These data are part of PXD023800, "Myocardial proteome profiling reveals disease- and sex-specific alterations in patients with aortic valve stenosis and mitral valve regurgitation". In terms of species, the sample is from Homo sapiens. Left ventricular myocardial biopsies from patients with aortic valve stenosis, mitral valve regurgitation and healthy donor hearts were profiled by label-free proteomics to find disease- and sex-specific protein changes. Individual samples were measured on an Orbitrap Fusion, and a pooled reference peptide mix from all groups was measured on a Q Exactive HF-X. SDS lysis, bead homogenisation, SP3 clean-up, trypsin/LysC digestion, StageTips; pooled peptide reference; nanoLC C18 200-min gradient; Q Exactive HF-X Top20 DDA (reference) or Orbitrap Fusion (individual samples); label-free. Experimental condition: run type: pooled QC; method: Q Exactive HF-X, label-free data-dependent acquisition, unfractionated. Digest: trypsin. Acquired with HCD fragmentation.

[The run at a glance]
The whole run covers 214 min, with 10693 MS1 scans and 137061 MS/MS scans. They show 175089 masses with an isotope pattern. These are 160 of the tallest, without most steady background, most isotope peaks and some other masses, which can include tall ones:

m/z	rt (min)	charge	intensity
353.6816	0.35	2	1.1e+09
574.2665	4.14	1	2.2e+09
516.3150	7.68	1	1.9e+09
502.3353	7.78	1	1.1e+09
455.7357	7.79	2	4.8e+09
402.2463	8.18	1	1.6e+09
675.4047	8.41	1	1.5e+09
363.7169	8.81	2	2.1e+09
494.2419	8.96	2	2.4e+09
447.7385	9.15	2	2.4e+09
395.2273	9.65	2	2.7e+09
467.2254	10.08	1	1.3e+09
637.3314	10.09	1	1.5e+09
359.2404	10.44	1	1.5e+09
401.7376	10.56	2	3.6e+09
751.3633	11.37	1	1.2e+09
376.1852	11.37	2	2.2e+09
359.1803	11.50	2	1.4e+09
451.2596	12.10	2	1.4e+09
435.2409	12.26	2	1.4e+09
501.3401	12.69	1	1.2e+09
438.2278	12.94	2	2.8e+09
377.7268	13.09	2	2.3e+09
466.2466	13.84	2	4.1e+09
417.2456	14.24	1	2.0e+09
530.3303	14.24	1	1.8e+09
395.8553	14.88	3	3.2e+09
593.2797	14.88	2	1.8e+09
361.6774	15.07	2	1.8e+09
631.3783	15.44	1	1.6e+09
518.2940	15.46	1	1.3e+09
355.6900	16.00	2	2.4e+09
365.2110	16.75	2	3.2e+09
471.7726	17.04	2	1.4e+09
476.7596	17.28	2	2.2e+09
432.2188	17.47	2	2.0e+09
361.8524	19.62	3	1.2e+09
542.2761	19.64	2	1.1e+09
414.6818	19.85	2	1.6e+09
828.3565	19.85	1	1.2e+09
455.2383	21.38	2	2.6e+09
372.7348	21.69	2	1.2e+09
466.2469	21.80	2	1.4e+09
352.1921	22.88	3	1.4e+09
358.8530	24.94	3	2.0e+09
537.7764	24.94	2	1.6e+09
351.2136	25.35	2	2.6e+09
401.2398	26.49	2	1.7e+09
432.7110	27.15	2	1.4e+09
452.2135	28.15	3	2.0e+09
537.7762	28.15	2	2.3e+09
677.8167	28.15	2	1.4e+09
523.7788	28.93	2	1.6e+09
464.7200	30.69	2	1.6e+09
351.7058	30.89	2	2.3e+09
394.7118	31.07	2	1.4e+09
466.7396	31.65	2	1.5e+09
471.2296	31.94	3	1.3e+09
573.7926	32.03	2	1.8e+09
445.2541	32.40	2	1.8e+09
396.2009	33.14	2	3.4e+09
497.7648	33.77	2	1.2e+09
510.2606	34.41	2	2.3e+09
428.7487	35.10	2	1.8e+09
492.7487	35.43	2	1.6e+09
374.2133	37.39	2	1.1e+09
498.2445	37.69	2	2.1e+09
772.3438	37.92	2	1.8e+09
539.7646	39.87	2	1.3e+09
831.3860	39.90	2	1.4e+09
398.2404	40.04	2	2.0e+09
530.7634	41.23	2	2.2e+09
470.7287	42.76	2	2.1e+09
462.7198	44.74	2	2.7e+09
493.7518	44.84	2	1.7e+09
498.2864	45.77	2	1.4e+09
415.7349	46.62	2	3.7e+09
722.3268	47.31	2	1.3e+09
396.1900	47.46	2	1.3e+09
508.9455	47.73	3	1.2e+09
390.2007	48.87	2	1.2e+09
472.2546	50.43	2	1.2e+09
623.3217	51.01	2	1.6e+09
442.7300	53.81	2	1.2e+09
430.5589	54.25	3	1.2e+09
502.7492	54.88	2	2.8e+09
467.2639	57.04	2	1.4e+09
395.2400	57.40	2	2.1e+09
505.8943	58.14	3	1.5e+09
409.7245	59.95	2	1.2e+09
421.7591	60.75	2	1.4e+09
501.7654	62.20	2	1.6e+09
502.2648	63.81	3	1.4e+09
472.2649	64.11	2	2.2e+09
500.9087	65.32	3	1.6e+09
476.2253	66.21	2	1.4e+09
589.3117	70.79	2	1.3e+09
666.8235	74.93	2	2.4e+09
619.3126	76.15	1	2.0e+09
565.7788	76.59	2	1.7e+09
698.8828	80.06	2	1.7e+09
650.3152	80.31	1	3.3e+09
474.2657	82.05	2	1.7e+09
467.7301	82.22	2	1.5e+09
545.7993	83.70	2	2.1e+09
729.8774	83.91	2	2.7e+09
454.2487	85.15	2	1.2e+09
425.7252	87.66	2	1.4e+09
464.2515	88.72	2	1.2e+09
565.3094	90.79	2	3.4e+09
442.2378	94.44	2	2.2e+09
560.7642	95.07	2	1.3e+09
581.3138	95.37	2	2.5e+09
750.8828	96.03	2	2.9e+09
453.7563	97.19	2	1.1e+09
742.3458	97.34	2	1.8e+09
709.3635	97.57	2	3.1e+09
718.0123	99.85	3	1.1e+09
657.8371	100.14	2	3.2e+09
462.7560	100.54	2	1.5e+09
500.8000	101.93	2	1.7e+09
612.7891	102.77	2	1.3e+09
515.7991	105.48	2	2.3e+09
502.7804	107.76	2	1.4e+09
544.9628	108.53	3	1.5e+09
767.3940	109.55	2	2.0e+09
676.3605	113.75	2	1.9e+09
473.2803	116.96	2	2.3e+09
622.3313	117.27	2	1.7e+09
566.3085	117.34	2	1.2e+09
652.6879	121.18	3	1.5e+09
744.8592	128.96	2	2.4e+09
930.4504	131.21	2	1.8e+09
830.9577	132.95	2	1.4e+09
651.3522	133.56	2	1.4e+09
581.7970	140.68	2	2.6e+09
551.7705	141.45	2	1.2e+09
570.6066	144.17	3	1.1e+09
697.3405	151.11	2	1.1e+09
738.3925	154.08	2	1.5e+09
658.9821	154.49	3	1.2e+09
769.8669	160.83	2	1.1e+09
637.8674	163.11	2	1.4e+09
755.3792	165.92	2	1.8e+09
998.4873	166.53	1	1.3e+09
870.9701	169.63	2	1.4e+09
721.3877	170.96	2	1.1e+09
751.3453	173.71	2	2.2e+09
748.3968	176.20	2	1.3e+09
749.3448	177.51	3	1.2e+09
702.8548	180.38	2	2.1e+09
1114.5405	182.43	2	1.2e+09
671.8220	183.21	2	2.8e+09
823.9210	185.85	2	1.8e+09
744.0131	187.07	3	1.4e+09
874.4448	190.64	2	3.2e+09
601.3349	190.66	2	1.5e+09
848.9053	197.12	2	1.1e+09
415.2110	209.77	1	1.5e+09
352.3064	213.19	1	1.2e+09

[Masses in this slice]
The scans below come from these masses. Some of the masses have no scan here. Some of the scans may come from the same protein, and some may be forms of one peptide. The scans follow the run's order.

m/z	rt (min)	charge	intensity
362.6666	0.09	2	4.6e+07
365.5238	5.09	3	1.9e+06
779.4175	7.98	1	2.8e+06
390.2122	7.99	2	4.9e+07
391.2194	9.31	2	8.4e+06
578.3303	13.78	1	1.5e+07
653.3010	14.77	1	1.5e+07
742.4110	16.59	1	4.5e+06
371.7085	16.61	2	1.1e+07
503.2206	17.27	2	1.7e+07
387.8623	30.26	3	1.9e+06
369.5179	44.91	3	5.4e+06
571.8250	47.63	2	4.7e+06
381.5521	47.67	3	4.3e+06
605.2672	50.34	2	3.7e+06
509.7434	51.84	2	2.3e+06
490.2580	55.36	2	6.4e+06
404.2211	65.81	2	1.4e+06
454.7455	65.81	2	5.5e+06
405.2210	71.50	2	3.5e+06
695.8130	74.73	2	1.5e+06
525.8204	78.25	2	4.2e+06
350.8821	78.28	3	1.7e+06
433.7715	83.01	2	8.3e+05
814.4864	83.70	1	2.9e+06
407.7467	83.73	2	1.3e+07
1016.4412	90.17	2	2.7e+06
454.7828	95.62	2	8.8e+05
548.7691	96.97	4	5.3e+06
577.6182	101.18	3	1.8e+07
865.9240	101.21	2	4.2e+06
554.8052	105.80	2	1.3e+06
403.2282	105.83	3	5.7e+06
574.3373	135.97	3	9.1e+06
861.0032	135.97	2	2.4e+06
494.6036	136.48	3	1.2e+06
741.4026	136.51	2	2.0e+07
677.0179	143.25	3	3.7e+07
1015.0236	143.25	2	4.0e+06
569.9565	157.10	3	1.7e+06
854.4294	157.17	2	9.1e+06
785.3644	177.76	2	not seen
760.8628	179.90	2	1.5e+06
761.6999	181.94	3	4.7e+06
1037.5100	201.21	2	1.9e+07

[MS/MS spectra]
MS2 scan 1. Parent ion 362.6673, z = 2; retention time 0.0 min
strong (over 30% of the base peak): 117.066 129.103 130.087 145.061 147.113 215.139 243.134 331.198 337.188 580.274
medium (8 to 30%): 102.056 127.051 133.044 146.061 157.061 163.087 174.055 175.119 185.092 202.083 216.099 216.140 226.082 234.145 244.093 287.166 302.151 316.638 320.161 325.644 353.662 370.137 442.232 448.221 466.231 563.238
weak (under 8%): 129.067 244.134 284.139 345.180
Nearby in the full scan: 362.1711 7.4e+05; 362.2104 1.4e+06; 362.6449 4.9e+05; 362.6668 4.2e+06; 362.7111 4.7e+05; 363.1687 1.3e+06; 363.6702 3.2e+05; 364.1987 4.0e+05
Peptide: GSGGEW(kyn)K, 0.90
Fragment annotation:
immonium E: 102.056
a2: 117.066
b2-H2O: 127.051
y1-H2O: 129.103
y1-NH3: 130.087
b2: 145.061
y1: 147.113
b3: 202.083
int. GGE-H2O: 226.082
int. GGE: 244.093
y2-NH3: 320.161
y6-NH3++: 325.644
y2: 337.188
prec-H2O++: 353.662
b5-H2O: 370.137
y3-H2O: 448.221
y3: 466.231
y5: 580.274

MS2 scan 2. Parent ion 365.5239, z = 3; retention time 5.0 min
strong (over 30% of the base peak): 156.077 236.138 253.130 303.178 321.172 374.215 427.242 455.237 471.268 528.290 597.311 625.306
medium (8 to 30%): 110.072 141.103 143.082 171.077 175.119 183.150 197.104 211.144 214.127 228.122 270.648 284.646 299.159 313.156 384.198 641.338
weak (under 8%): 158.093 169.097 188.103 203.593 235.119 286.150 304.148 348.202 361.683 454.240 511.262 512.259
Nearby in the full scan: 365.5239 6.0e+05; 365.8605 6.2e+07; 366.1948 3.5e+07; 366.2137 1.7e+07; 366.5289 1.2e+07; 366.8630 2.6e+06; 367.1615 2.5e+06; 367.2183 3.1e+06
Peptide: no peptide assigned

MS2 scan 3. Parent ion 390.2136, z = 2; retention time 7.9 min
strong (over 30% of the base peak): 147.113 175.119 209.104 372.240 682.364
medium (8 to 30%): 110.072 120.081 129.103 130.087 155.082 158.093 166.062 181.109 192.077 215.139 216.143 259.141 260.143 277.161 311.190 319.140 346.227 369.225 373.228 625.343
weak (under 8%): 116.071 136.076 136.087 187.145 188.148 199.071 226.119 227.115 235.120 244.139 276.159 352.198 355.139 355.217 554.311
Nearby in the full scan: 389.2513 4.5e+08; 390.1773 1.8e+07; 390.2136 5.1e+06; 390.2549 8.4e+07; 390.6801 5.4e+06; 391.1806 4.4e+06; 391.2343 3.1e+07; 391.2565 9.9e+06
Peptide: PGAGQPPR, 0.99
Fragment annotation:
b2: 155.082
y1-NH3: 158.093
y1: 175.119
b3: 226.119
y3-NH3: 352.198
y3: 369.225
y5: 554.311
y6: 625.343
y7: 682.364

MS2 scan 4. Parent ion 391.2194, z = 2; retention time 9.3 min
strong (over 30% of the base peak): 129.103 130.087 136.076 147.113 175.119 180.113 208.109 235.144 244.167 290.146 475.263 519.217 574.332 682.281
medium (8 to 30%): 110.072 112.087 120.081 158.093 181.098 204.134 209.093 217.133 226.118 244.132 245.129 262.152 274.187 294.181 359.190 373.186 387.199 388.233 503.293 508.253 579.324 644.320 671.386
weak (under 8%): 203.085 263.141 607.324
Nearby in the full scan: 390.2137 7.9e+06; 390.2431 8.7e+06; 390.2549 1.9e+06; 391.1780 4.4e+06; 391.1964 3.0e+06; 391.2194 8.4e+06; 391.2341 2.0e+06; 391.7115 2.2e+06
Peptide: no reliable match

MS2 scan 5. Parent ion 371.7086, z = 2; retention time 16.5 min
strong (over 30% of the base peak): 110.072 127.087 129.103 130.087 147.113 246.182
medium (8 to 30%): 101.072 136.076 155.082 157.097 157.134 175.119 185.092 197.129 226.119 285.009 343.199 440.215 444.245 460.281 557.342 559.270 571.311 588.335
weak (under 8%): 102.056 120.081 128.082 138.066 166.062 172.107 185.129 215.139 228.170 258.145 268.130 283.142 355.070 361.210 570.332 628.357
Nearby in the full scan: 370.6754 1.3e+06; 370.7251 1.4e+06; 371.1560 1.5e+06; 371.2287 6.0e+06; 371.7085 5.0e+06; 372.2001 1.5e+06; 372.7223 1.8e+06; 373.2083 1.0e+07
Peptide: GPQVDVK, 0.99
Fragment annotation:
immonium Q: 101.072
a2: 127.087
y1-H2O: 129.103
y1-NH3: 130.087
y1: 147.113
b2: 155.082
int. PQ: 226.119
y2-H2O: 228.170
y2: 246.182
b3: 283.142
y6++: 343.199
y3: 361.210
int. PQVD: 440.215
y4: 460.281
y5-H2O: 570.332
y5-NH3: 571.311
y5: 588.335

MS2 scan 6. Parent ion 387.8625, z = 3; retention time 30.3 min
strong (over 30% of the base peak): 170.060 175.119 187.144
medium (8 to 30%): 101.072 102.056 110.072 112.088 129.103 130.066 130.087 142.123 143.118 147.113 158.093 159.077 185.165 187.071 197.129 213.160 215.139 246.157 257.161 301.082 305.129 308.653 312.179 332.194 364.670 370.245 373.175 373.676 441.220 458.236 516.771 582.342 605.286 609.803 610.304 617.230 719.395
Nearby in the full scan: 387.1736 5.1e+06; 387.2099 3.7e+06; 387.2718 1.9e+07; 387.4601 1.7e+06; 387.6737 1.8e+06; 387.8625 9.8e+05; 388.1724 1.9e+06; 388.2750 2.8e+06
Peptide: EGQQHHLGGAK, 0.99
Fragment annotation:
immonium Q: 101.072
a1: 102.056
immonium H: 110.072
y1-H2O: 129.103
y1-NH3: 130.087
y1: 147.113
a2: 159.077
b2: 187.071
y3-H2O: 257.161
y4: 332.194
y10++: 516.771
y6: 582.342
y7: 719.395

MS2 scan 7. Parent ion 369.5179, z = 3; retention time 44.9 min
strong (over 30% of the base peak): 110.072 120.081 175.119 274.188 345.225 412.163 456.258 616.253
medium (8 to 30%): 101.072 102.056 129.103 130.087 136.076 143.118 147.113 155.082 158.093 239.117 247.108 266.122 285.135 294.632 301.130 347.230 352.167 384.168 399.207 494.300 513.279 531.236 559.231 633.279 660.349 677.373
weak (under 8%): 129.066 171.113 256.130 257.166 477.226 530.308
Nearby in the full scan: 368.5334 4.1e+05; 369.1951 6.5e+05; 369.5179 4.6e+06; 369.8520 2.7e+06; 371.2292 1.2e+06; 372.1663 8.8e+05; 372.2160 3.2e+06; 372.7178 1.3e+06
Peptide: EYHFGQAVR, 0.99
Fragment annotation:
immonium Q: 101.072
a1: 102.056
immonium H: 110.072
immonium F: 120.081
immonium Y: 136.076
int. AV-CO: 143.118
y1-NH3: 158.093
int. AV: 171.113
y1: 175.119
y2: 274.188
int. HF: 285.135
int. YH: 301.130
y3: 345.225
y7-NH3++: 399.207
b3-H2O: 412.163
y4-NH3: 456.258
y5-NH3: 513.279
y5: 530.308
b4-H2O: 559.231
b5-H2O: 616.253
y6-NH3: 660.349
y6: 677.373

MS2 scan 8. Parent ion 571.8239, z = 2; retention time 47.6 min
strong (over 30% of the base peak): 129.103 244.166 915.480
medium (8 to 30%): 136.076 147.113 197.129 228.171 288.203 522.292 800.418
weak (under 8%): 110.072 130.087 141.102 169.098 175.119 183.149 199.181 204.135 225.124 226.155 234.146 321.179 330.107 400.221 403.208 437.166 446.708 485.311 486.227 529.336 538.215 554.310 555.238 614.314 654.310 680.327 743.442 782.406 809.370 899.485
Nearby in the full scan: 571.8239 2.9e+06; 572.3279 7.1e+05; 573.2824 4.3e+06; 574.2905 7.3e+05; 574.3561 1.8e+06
Peptide: VKGDVDVSVPK, 0.99
Fragment annotation:
y1-H2O: 129.103
y1-NH3: 130.087
y1: 147.113
int. VP: 197.129
y2-H2O: 226.155
b2: 228.171
y2: 244.166
b4: 400.221
y10++: 522.292
y5: 529.336
b6: 614.314
b8-H2O: 782.406
b8: 800.418
b9: 899.485
y9: 915.480

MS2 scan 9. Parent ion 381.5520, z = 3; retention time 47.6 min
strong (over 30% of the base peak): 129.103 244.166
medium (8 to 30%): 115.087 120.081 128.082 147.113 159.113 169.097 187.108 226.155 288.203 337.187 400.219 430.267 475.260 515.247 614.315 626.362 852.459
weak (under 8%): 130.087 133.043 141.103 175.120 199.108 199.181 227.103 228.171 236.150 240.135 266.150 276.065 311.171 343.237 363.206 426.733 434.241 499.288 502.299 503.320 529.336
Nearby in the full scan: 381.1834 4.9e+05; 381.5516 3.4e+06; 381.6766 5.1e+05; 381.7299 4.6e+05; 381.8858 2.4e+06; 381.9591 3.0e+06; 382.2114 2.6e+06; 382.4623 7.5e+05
The same neutral mass as scan 8, at another charge and at about the same time. The peaks in common include that scan's b2, b4, b6, y1, y2 and y5.
Peptide: VKGDVDVSVPK, 0.99
Fragment annotation:
y1-H2O: 129.103
y1-NH3: 130.087
y1: 147.113
int. VS-CO: 159.113
int. VS-H2O: 169.097
int. VS: 187.108
y2-H2O: 226.155
b2: 228.171
y2: 244.166
y3: 343.237
b4: 400.219
y4: 430.267
b5: 499.288
y5: 529.336
b6: 614.315

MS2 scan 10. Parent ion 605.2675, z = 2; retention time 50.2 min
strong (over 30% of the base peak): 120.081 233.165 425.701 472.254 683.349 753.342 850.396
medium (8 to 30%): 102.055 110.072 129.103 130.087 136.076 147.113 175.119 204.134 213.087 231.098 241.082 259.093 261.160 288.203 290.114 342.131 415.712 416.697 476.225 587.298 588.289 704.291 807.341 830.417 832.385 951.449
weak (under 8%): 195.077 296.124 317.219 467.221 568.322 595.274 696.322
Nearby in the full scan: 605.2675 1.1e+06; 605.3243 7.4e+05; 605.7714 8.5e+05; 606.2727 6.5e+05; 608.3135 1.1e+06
Peptide: EETPGTEW(kyn)EK, 0.85; other, 0.15
Fragment annotation:
a1: 102.055
y1-H2O: 129.103
y1-NH3: 130.087
y1: 147.113
a2: 231.098
b2-H2O: 241.082
b2: 259.093
b3-H2O: 342.131
y7-H2O++: 416.697
y7++: 425.701
y8-H2O++: 467.221
y8++: 476.225
y4: 595.274
y5: 696.322
int. PGTEW(kyn)E: 704.291
y6: 753.342
y7-H2O: 832.385
y7: 850.396
y8: 951.449

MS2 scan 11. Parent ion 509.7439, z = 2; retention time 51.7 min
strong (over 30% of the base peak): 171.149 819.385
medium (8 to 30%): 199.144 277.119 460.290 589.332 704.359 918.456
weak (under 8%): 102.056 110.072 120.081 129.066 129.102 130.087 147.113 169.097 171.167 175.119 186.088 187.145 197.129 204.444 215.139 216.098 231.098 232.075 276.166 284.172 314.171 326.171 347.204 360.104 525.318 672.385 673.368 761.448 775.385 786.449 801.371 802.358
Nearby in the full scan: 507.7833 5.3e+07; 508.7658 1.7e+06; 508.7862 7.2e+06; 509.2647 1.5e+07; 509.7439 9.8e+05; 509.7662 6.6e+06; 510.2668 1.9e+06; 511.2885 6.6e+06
Peptide: QDDAELATR, 0.80; QDADELATR, 0.05
These differ by one swap of neighbours.
Fragment annotation, taking the likeliest candidate:
immonium E: 102.056
y1: 175.119
a2: 216.098
y2: 276.166
y3: 347.204
y4: 460.290
y5: 589.332

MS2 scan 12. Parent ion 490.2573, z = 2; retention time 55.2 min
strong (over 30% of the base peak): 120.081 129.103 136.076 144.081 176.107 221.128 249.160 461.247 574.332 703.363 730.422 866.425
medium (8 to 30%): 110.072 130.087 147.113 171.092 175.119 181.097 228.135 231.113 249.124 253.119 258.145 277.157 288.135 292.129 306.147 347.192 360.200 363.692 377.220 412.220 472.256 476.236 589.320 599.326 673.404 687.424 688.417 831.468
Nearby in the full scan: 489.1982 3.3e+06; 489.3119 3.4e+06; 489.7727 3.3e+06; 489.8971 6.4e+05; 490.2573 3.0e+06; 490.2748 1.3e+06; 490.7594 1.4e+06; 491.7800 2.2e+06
Peptide: YLNELAEK, 0.95
Fragment annotation:
y1-H2O: 129.103
y1-NH3: 130.087
immonium Y: 136.076
y1: 147.113
a2: 249.160
y2-H2O: 258.145
b2: 277.157
y3: 347.192
y5: 589.320
y6: 703.363
Likely also present: FTGVITQGR/2 at m/z 489.77, with y1 175.119, b2 249.124, b3 306.147, y3 360.200, y4 461.247, y5 574.332, y6 673.404, y7 730.422, y8 831.468

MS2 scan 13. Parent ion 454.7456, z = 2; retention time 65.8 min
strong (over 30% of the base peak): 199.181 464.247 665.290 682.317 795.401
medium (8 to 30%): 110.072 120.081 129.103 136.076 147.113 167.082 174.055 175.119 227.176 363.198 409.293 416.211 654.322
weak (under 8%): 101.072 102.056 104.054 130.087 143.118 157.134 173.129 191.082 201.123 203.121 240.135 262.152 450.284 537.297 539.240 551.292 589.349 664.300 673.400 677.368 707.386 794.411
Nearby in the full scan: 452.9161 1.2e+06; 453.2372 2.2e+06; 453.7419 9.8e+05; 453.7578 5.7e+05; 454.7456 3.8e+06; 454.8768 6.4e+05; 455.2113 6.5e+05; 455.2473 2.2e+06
Peptide: LLW(diox)TTSR, 0.90
Fragment annotation:
y1: 175.119
a2: 199.181
b2: 227.176
y2: 262.152
y3: 363.198
y4: 464.247
y5-H2O: 664.300
y5-NH3: 665.290
y5: 682.317
y6: 795.401

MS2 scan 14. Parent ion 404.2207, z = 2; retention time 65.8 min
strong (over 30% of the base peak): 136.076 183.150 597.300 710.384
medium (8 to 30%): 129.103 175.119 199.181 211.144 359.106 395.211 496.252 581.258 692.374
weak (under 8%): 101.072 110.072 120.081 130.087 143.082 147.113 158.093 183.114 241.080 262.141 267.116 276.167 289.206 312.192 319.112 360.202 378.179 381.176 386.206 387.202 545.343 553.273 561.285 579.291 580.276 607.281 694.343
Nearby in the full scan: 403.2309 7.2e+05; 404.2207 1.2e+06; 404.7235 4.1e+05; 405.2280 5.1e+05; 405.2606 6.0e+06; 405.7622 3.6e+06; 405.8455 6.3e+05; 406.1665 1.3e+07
Peptide: TLPTGYR, 0.90
Fragment annotation:
immonium Y: 136.076
y1-NH3: 158.093
y1: 175.119
b3: 312.192
y3-NH3: 378.179
y3: 395.211
y4: 496.252

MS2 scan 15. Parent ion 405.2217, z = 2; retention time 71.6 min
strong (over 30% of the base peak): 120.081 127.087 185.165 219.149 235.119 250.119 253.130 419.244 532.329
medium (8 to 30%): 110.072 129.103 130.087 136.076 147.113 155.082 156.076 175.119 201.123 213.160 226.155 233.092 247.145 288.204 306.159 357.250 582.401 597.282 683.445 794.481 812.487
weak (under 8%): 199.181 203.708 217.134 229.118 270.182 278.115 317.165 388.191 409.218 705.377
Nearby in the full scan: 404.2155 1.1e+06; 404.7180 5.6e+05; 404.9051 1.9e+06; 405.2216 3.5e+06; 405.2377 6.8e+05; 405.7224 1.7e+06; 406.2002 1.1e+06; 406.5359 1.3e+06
Peptide: VIGMGVPH, 0.98
Fragment annotation:
immonium H: 110.072
y1: 156.076
a2: 185.165
b2: 213.160
y2-H2O: 235.119
y2: 253.130
b3: 270.182
y4: 409.218
y6: 597.282

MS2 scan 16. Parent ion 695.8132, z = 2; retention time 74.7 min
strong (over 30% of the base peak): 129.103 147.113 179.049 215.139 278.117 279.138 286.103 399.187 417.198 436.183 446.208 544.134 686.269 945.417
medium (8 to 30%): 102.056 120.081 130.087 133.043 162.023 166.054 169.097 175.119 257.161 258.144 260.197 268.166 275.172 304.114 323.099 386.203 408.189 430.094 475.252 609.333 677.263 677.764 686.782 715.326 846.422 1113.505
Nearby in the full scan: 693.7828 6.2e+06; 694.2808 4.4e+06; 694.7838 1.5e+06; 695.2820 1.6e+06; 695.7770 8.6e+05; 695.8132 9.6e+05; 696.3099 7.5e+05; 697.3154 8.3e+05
Peptide: AGDKDDITEPAVC(cam), 0.85; other, 0.15
Fragment annotation:
immonium E: 102.056
immonium C(cam): 133.043
y1: 179.049
int. PAV: 268.166
y2: 278.117
int. TEPA: 399.187
y4: 446.208
b7: 715.326
b9: 945.417
b11: 1113.505

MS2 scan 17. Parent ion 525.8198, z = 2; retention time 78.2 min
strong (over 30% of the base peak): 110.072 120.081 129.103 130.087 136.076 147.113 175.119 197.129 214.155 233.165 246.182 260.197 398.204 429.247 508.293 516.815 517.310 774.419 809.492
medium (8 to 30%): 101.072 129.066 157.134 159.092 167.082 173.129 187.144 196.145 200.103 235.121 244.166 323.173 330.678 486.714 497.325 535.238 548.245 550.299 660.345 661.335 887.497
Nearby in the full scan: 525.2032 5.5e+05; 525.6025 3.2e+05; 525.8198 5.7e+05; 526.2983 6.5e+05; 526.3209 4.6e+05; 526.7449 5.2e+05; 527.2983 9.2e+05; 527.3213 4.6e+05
Peptide: QIGEHLLLK, 0.90
Fragment annotation:
a1: 101.072
immonium H: 110.072
y1-H2O: 129.103
y1-NH3: 130.087
y1: 147.113
a2: 214.155
y2: 260.197
b6-H2O++: 330.678
prec-H2O++: 516.815
prec-NH3++: 517.310
b5-NH3: 548.245
b6-H2O: 660.345
b6-NH3: 661.335
b7-NH3: 774.419
y7: 809.492
b8-NH3: 887.497

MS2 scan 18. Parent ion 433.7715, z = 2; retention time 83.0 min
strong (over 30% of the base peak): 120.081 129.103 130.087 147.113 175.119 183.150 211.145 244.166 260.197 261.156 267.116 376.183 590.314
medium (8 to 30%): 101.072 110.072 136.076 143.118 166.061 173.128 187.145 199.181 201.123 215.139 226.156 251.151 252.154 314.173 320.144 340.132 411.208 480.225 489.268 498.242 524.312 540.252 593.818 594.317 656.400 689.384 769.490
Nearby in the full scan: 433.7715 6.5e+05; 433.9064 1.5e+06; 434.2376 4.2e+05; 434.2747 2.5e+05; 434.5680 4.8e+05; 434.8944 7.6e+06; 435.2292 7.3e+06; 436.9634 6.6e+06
Peptide: PLLEAVPK, 0.98
Fragment annotation:
y1-H2O: 129.103
y1-NH3: 130.087
y1: 147.113
a2: 183.150
b2: 211.145
y2-H2O: 226.156
y2: 244.166
int. LEA: 314.173
b5: 524.312
y6: 656.400
y7: 769.490

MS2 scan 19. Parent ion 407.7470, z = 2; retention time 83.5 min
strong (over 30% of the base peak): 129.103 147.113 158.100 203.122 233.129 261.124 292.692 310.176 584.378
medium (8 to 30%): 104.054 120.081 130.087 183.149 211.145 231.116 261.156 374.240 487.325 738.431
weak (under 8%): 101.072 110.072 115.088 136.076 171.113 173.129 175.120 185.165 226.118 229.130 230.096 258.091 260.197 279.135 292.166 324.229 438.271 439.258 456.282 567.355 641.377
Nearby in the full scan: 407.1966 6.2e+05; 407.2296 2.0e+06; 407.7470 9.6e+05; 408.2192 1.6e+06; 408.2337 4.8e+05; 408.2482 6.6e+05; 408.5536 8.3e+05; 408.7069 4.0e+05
Peptide: MVPLLNK, 0.99
Fragment annotation:
immonium M: 104.054
y1-H2O: 129.103
y1-NH3: 130.087
y1: 147.113
int. PL-CO: 183.149
a2: 203.122
int. PL: 211.145
b2: 231.116
y2: 261.156
y5++: 292.692
int. PLL: 324.229
y3: 374.240
int. PLLN: 438.271
y4: 487.325
y5-NH3: 567.355
y5: 584.378

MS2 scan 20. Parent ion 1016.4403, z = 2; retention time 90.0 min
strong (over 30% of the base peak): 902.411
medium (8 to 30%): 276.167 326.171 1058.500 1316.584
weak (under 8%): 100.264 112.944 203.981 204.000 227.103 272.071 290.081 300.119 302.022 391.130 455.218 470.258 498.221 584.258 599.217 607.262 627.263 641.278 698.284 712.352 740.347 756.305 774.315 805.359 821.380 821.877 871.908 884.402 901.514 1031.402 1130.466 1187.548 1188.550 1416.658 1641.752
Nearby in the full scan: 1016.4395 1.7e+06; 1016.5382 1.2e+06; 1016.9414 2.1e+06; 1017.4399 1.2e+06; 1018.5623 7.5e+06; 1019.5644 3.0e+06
Peptide: EC(cam)TPEVEEGVPPTSDEEK, 0.99
Fragment annotation:
int. PE: 227.103
b2-H2O: 272.071
b2: 290.081
int. PEV: 326.171
b3: 391.130
int. PEVE: 455.218
int. PPTSD: 498.221
int. PEVEE: 584.258
b5-H2O: 599.217
y5: 607.262
int. PPTSDE: 627.263
int. PEVEEG: 641.278
b6-H2O: 698.284
y7: 805.359
y15++: 821.380
y15++ M+1: 821.877
y16++: 871.908
y8-H2O: 884.402
y8: 902.411
b9: 1031.402
y10: 1058.500
b10: 1130.466
y11: 1187.548
y11 M+1: 1188.550
y12: 1316.584
y15: 1641.752

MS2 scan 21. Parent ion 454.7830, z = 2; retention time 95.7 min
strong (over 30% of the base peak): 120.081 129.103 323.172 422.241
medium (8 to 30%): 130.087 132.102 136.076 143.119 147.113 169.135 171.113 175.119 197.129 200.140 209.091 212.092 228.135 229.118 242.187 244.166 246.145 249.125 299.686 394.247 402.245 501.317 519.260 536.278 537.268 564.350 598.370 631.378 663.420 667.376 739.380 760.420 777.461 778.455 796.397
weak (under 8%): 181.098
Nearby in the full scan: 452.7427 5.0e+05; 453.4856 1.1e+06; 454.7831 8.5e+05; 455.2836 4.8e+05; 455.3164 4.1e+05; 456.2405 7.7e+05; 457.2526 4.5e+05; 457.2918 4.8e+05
Peptide: KLPGPAVNL, 0.98
Fragment annotation:
y1: 132.102
y2-H2O: 228.135
y2-NH3: 229.118
b2: 242.187
y2: 246.145
int. PGPA: 323.172
int. PGPAV: 422.241
b6: 564.350
b7: 663.420
y7: 667.376
b8: 777.461

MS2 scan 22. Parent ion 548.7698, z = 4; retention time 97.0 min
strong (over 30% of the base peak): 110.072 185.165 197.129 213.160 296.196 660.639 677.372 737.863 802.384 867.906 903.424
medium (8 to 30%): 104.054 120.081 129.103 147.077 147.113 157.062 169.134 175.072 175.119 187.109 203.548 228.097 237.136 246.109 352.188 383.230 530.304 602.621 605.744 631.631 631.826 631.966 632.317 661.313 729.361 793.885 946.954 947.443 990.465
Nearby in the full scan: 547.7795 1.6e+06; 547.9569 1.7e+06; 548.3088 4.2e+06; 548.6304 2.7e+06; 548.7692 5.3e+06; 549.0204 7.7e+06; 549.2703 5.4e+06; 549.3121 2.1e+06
Relative to scan 7, the neutral mass is about 1085.52 Da heavier. Shared peaks include scan 7's y1, y5 and y6.
Peptide: IVSSAMEPDREYHFGQAVR, 0.99
Fragment annotation:
immonium M: 104.054
immonium H: 110.072
immonium F: 120.081
int. SS-CO: 147.077
int. SS-H2O: 157.062
int. SS: 175.072
y1: 175.119
a2: 185.165
int. VS: 187.109
b2: 213.160
int. SSA-H2O: 228.097
int. SSA: 246.109
y5: 530.304
y15+++: 602.621
y16+++: 631.631
y10++: 631.826
y16+++ M+1: 631.966
y17+++: 660.639
y6: 677.372
y12++: 737.863
y13++: 802.384
y14++: 867.906
y15++: 903.424
y17++: 990.465

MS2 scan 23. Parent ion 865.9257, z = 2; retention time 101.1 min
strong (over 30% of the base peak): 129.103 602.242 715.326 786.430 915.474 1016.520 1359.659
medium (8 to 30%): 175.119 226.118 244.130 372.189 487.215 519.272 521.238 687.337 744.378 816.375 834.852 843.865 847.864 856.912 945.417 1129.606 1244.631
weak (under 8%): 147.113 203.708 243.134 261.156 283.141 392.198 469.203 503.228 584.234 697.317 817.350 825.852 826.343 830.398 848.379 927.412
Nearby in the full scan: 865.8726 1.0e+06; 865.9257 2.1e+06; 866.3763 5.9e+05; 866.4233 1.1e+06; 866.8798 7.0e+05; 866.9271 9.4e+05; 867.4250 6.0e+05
Against scan 16, this peptide measures about 340.22 Da heavier. Shared peaks include that scan's b7 and b9. Shifted by that mass: that scan's y1 to 519.272 (y4 here), y4 to 786.430 (y7 here).
Peptide: AGDKDDITEPAVC(cam)ALR, 0.99
Fragment annotation:
y1: 175.119
int. DK: 244.130
b4: 372.189
b5-H2O: 469.203
b5: 487.215
y4: 519.272
b6-H2O: 584.234
b6: 602.242
b7-H2O: 697.317
b7: 715.326
y13++: 744.378
y7: 786.430
b8: 816.375
y15++: 830.398
prec-H2O++: 856.912
y8: 915.474
b9-H2O: 927.412
b9: 945.417
y9: 1016.520
y10: 1129.606
y11: 1244.631
y12: 1359.659

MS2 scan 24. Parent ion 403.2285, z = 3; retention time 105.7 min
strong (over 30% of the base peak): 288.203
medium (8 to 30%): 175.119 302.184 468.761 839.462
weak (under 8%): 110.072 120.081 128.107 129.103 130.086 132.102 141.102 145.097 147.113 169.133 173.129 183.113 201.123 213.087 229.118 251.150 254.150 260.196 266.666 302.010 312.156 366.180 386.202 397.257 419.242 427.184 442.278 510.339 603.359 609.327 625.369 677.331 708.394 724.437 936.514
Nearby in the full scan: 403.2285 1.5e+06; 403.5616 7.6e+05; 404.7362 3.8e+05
Peptide: VTAPDVDLHLK, 0.99
Fragment annotation:
immonium H: 110.072
y1-H2O: 129.103
y1-NH3: 130.086
y1: 147.113
a2: 173.129
b2-H2O: 183.113
b2: 201.123
b3-H2O: 254.150
y2: 260.196
int. PDV: 312.156
int. DLH: 366.180
y3: 397.257
int. PDVD: 427.184
y8++: 468.761
y4: 510.339
y5: 625.369
int. PDVDLH: 677.331
y6: 724.437
y7: 839.462
y8: 936.514

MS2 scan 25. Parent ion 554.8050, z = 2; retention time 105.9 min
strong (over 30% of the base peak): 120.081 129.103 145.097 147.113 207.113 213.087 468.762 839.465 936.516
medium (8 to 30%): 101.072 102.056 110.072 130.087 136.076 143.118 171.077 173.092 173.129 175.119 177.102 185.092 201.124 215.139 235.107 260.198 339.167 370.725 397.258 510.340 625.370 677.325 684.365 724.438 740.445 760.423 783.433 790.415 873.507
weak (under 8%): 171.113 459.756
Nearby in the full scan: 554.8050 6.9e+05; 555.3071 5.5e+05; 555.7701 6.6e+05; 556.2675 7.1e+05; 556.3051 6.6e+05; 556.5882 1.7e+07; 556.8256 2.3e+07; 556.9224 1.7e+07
Compared with scan 24, this peptide measures about 99.07 Da lighter. Shared peaks include scan 24's y2, y3, y4, y5, y6, y7, y8 and y8++.
Peptide: TAPDVDLHLK, 0.99
Fragment annotation:
immonium H: 110.072
y1-H2O: 129.103
y1-NH3: 130.087
a2: 145.097
y1: 147.113
b2: 173.092
int. PD-CO: 185.092
int. PD: 213.087
y2: 260.198
y3: 397.258
y8-H2O++: 459.756
y8++: 468.762
y4: 510.340
y5: 625.370
int. PDVDLH: 677.325
y6: 724.438
y7: 839.465
y8: 936.516

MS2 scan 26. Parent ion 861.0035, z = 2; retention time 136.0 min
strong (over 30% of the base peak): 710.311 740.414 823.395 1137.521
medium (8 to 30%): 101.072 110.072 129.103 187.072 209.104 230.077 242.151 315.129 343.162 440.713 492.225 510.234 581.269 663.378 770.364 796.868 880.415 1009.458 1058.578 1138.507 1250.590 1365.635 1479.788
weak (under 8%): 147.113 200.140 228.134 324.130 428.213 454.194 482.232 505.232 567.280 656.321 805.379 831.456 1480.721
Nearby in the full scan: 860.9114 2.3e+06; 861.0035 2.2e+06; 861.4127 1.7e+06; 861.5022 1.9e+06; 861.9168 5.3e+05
Peptide: KLPGPAVNLSEIQNIK, 0.90
Fragment annotation:
immonium Q: 101.072
y1-H2O: 129.103
y1: 147.113
y12++: 663.378
y14++: 740.414
y7: 831.456
y9: 1058.578
y14: 1479.788

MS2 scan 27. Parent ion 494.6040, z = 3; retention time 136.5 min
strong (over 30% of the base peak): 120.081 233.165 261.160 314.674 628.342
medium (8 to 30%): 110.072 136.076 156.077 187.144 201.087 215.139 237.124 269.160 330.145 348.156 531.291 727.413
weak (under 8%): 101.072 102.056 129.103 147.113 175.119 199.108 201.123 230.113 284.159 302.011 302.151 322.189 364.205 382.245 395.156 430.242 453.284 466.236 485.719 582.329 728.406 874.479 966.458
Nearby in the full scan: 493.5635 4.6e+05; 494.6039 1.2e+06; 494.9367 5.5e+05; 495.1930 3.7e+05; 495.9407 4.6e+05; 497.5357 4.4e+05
Peptide: TLVTQNSGVEALIH, 0.90
Fragment annotation:
immonium Q: 101.072
immonium E: 102.056
immonium H: 110.072
y1: 156.077
a2: 187.144
b2: 215.139
y2: 269.160
y3: 382.245
y4: 453.284
y5: 582.329

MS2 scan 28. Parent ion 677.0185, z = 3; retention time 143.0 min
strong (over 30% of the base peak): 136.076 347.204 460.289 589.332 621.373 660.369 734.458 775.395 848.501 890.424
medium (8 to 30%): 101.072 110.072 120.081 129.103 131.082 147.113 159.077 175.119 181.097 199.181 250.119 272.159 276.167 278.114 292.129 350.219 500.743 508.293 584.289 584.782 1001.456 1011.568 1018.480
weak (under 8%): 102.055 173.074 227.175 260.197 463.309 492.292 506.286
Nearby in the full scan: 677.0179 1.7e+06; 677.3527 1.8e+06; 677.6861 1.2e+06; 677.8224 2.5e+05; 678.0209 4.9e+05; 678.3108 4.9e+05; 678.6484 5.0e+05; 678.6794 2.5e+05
Peptide: SAIVHLINYQDDAELATR, 0.99
Fragment annotation:
immonium Q: 101.072
immonium E: 102.055
immonium H: 110.072
a2: 131.082
immonium Y: 136.076
b2: 159.077
y1: 175.119
int. LI-CO: 199.181
int. LI: 227.175
int. NY-CO: 250.119
b3: 272.159
y2: 276.167
int. NY: 278.114
int. YQ: 292.129
y3: 347.204
int. IVH: 350.219
y4: 460.289
y9-H2O++: 500.743
b9++: 506.286
b5: 508.293
y5: 589.332
b6: 621.373
y6: 660.369
b7: 734.458
y7: 775.395
b8: 848.501
y8: 890.424
y9-NH3: 1001.456
b9: 1011.568
y9: 1018.480

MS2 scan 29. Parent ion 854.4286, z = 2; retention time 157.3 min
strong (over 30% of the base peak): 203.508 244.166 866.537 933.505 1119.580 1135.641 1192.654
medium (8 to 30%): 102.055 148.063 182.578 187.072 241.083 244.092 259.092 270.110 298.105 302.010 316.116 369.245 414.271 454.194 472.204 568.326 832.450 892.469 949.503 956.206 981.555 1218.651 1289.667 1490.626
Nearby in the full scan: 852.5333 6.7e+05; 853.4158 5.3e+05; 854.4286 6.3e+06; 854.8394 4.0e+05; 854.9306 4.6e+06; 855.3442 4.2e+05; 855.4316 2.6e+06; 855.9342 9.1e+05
Peptide: EGEEAGPGDPLLEAVPK, 0.99
Fragment annotation:
a1: 102.055
b2: 187.072
int. EE-H2O: 241.083
y2: 244.166
int. EE: 259.092
int. PGD: 270.110
b3-H2O: 298.105
b3: 316.116
y4: 414.271
y11++: 568.326
y8: 866.537
y9: 981.555
y11: 1135.641
y12: 1192.654

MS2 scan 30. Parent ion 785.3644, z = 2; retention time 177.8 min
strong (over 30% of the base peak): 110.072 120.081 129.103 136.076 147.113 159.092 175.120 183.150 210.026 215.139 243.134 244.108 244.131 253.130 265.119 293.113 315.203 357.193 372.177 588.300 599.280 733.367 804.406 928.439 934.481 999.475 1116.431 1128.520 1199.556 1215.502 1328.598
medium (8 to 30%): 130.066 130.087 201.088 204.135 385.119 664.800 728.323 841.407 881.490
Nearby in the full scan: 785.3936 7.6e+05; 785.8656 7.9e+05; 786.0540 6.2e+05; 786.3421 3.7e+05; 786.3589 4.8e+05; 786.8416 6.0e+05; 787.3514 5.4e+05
Peptide: unknown

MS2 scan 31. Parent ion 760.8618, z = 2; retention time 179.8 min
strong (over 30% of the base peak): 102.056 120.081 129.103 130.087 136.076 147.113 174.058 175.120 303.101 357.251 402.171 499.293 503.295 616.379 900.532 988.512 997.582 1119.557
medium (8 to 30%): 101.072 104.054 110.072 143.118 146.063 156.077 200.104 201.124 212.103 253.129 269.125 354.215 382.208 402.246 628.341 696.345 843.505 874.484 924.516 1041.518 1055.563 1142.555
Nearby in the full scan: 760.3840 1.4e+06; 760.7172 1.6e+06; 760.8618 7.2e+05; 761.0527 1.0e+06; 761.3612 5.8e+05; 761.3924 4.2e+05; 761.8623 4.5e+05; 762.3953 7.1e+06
Peptide: (ac)-MEVMNLM(ox)EQPIK, 0.99
Fragment annotation:
immonium Q: 101.072
immonium E: 102.056
immonium M: 104.054
y1-H2O: 129.103
y1-NH3: 130.087
a1: 146.063
y1: 147.113
b1: 174.058
b2: 303.101
y3: 357.251
b3: 402.171
y8-CH4SO: 924.516
y8: 988.512
y9-CH4SO: 1055.563
y9: 1119.557

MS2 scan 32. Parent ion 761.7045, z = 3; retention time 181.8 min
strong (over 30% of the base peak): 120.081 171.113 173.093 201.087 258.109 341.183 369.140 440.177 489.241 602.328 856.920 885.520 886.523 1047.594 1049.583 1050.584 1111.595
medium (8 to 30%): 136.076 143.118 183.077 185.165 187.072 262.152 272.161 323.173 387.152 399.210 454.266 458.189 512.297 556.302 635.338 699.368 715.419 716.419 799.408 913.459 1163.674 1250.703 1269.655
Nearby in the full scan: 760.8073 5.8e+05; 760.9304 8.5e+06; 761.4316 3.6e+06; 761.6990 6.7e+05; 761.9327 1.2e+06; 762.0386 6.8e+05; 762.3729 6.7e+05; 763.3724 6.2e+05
Peptide: EAADAIDAEGASAPLM(ox)ELLHSR, 0.99
Fragment annotation:
a2: 173.093
b2-H2O: 183.077
int. AD: 187.072
b2: 201.087
int. AAD: 258.109
y2: 262.152
b4-H2O: 369.140
b4: 387.152
y3: 399.210
b5-H2O: 440.177
b5: 458.189
y4: 512.297
y9++: 556.302
y11++: 635.338
y13++: 699.368
y15++: 799.408
y16++: 856.920
y17++: 913.459
y9-CH4SO: 1047.594
y9: 1111.595
y11: 1269.655

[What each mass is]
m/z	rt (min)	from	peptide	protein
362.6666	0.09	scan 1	GSGGEW(kyn)K	AHNAK
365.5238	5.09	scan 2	no label	-
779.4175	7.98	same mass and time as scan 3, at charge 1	PGAGQPPR	SMPX
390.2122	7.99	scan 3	PGAGQPPR	SMPX
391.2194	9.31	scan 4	no label	-
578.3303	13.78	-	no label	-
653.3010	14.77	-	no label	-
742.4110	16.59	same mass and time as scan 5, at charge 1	GPQVDVK	AHNAK (or a close relative)
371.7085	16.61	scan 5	GPQVDVK	AHNAK (or a close relative)
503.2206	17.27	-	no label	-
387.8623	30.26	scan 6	EGQQHHLGGAK	FGG
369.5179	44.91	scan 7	EYHFGQAVR	CFH
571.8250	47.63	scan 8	VKGDVDVSVPK	AHNAK
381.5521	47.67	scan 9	VKGDVDVSVPK	AHNAK
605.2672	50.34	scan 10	EETPGTEW(kyn)EK	CLTB
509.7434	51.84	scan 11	QDDAELATR (uncertain)	JUP (or a close relative), if the peptide is right
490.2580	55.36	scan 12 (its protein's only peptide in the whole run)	YLNELAEK	CPLANE1 (rests on one peptide)
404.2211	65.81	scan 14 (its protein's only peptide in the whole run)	TLPTGYR	NEB (rests on one peptide)
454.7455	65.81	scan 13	LLW(diox)TTSR	JUP (or a close relative)
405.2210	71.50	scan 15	VIGMGVPH	SLC25A46
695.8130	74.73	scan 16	AGDKDDITEPAVC(cam)	JUP
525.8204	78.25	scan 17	QIGEHLLLK	SLC25A46
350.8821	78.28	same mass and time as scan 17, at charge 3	QIGEHLLLK	SLC25A46
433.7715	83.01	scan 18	PLLEAVPK	CDC37
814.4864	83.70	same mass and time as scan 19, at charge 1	MVPLLNK	JUP
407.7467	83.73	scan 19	MVPLLNK	JUP
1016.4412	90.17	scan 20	EC(cam)TPEVEEGVPPTSDEEK	SMPX
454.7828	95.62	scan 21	KLPGPAVNL	SMPX
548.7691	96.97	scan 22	IVSSAMEPDREYHFGQAVR	CFH
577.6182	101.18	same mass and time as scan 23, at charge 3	AGDKDDITEPAVC(cam)ALR	JUP
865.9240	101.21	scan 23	AGDKDDITEPAVC(cam)ALR	JUP
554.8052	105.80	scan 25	TAPDVDLHLK	AHNAK
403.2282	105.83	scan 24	VTAPDVDLHLK	AHNAK
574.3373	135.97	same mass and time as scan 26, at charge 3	KLPGPAVNLSEIQNIK	SMPX
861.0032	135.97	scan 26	KLPGPAVNLSEIQNIK	SMPX
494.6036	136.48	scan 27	TLVTQNSGVEALIH	JUP
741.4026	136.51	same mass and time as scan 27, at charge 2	TLVTQNSGVEALIH	JUP
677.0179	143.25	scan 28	SAIVHLINYQDDAELATR	JUP
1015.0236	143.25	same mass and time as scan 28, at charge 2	SAIVHLINYQDDAELATR	JUP
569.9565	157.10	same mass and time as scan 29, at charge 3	EGEEAGPGDPLLEAVPK	CDC37
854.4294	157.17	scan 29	EGEEAGPGDPLLEAVPK	CDC37
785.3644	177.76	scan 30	no label	-
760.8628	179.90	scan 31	(ac)-MEVMNLM(ox)EQPIK	JUP
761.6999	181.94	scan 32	EAADAIDAEGASAPLM(ox)ELLHSR	JUP
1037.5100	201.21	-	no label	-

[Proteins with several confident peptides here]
- Scans 1, 5, 8, 9, 24 and 25: 5 peptides of Neuroblast differentiation-associated protein AHNAK (AHNAK, Q09666). These scans cover residues 1209-1219, 1812-1818, 4916-4926 and 5592-5598 of its 5890 residues. 1 of the peptides could also come from a close relative.
- Scans 3, 20, 21 and 26: 4 peptides of Small muscular protein (SMPX, Q9UHP9). These scans cover residues 27-34, 37-54 and 62-77 of its 88 residues.
- Scans 7 and 22: 2 peptides of Complement factor H (CFH, P08603). These scans cover residues 157-175 of its 1231 residues.
- Scans 13, 16, 19, 23, 27, 28, 31 and 32: 8 peptides of Junction plakoglobin (JUP, P14923). These scans cover residues 1-12, 125-142, 273-279, 327-333, 427-440, 445-460 and 616-637 of its 745 residues. 1 of the peptides could also come from a close relative. Scan 11 may belong here too.
- Scans 15 and 17: 2 peptides of Mitochondrial outer membrane protein SLC25A46 (SLC25A46, Q96AG3). These scans cover residues 198-206 and 247-254 of its 418 residues.
- Scans 18 and 29: 2 peptides of Hsp90 co-chaperone Cdc37 (CDC37, Q16543). These scans cover residues 353-369 of its 378 residues.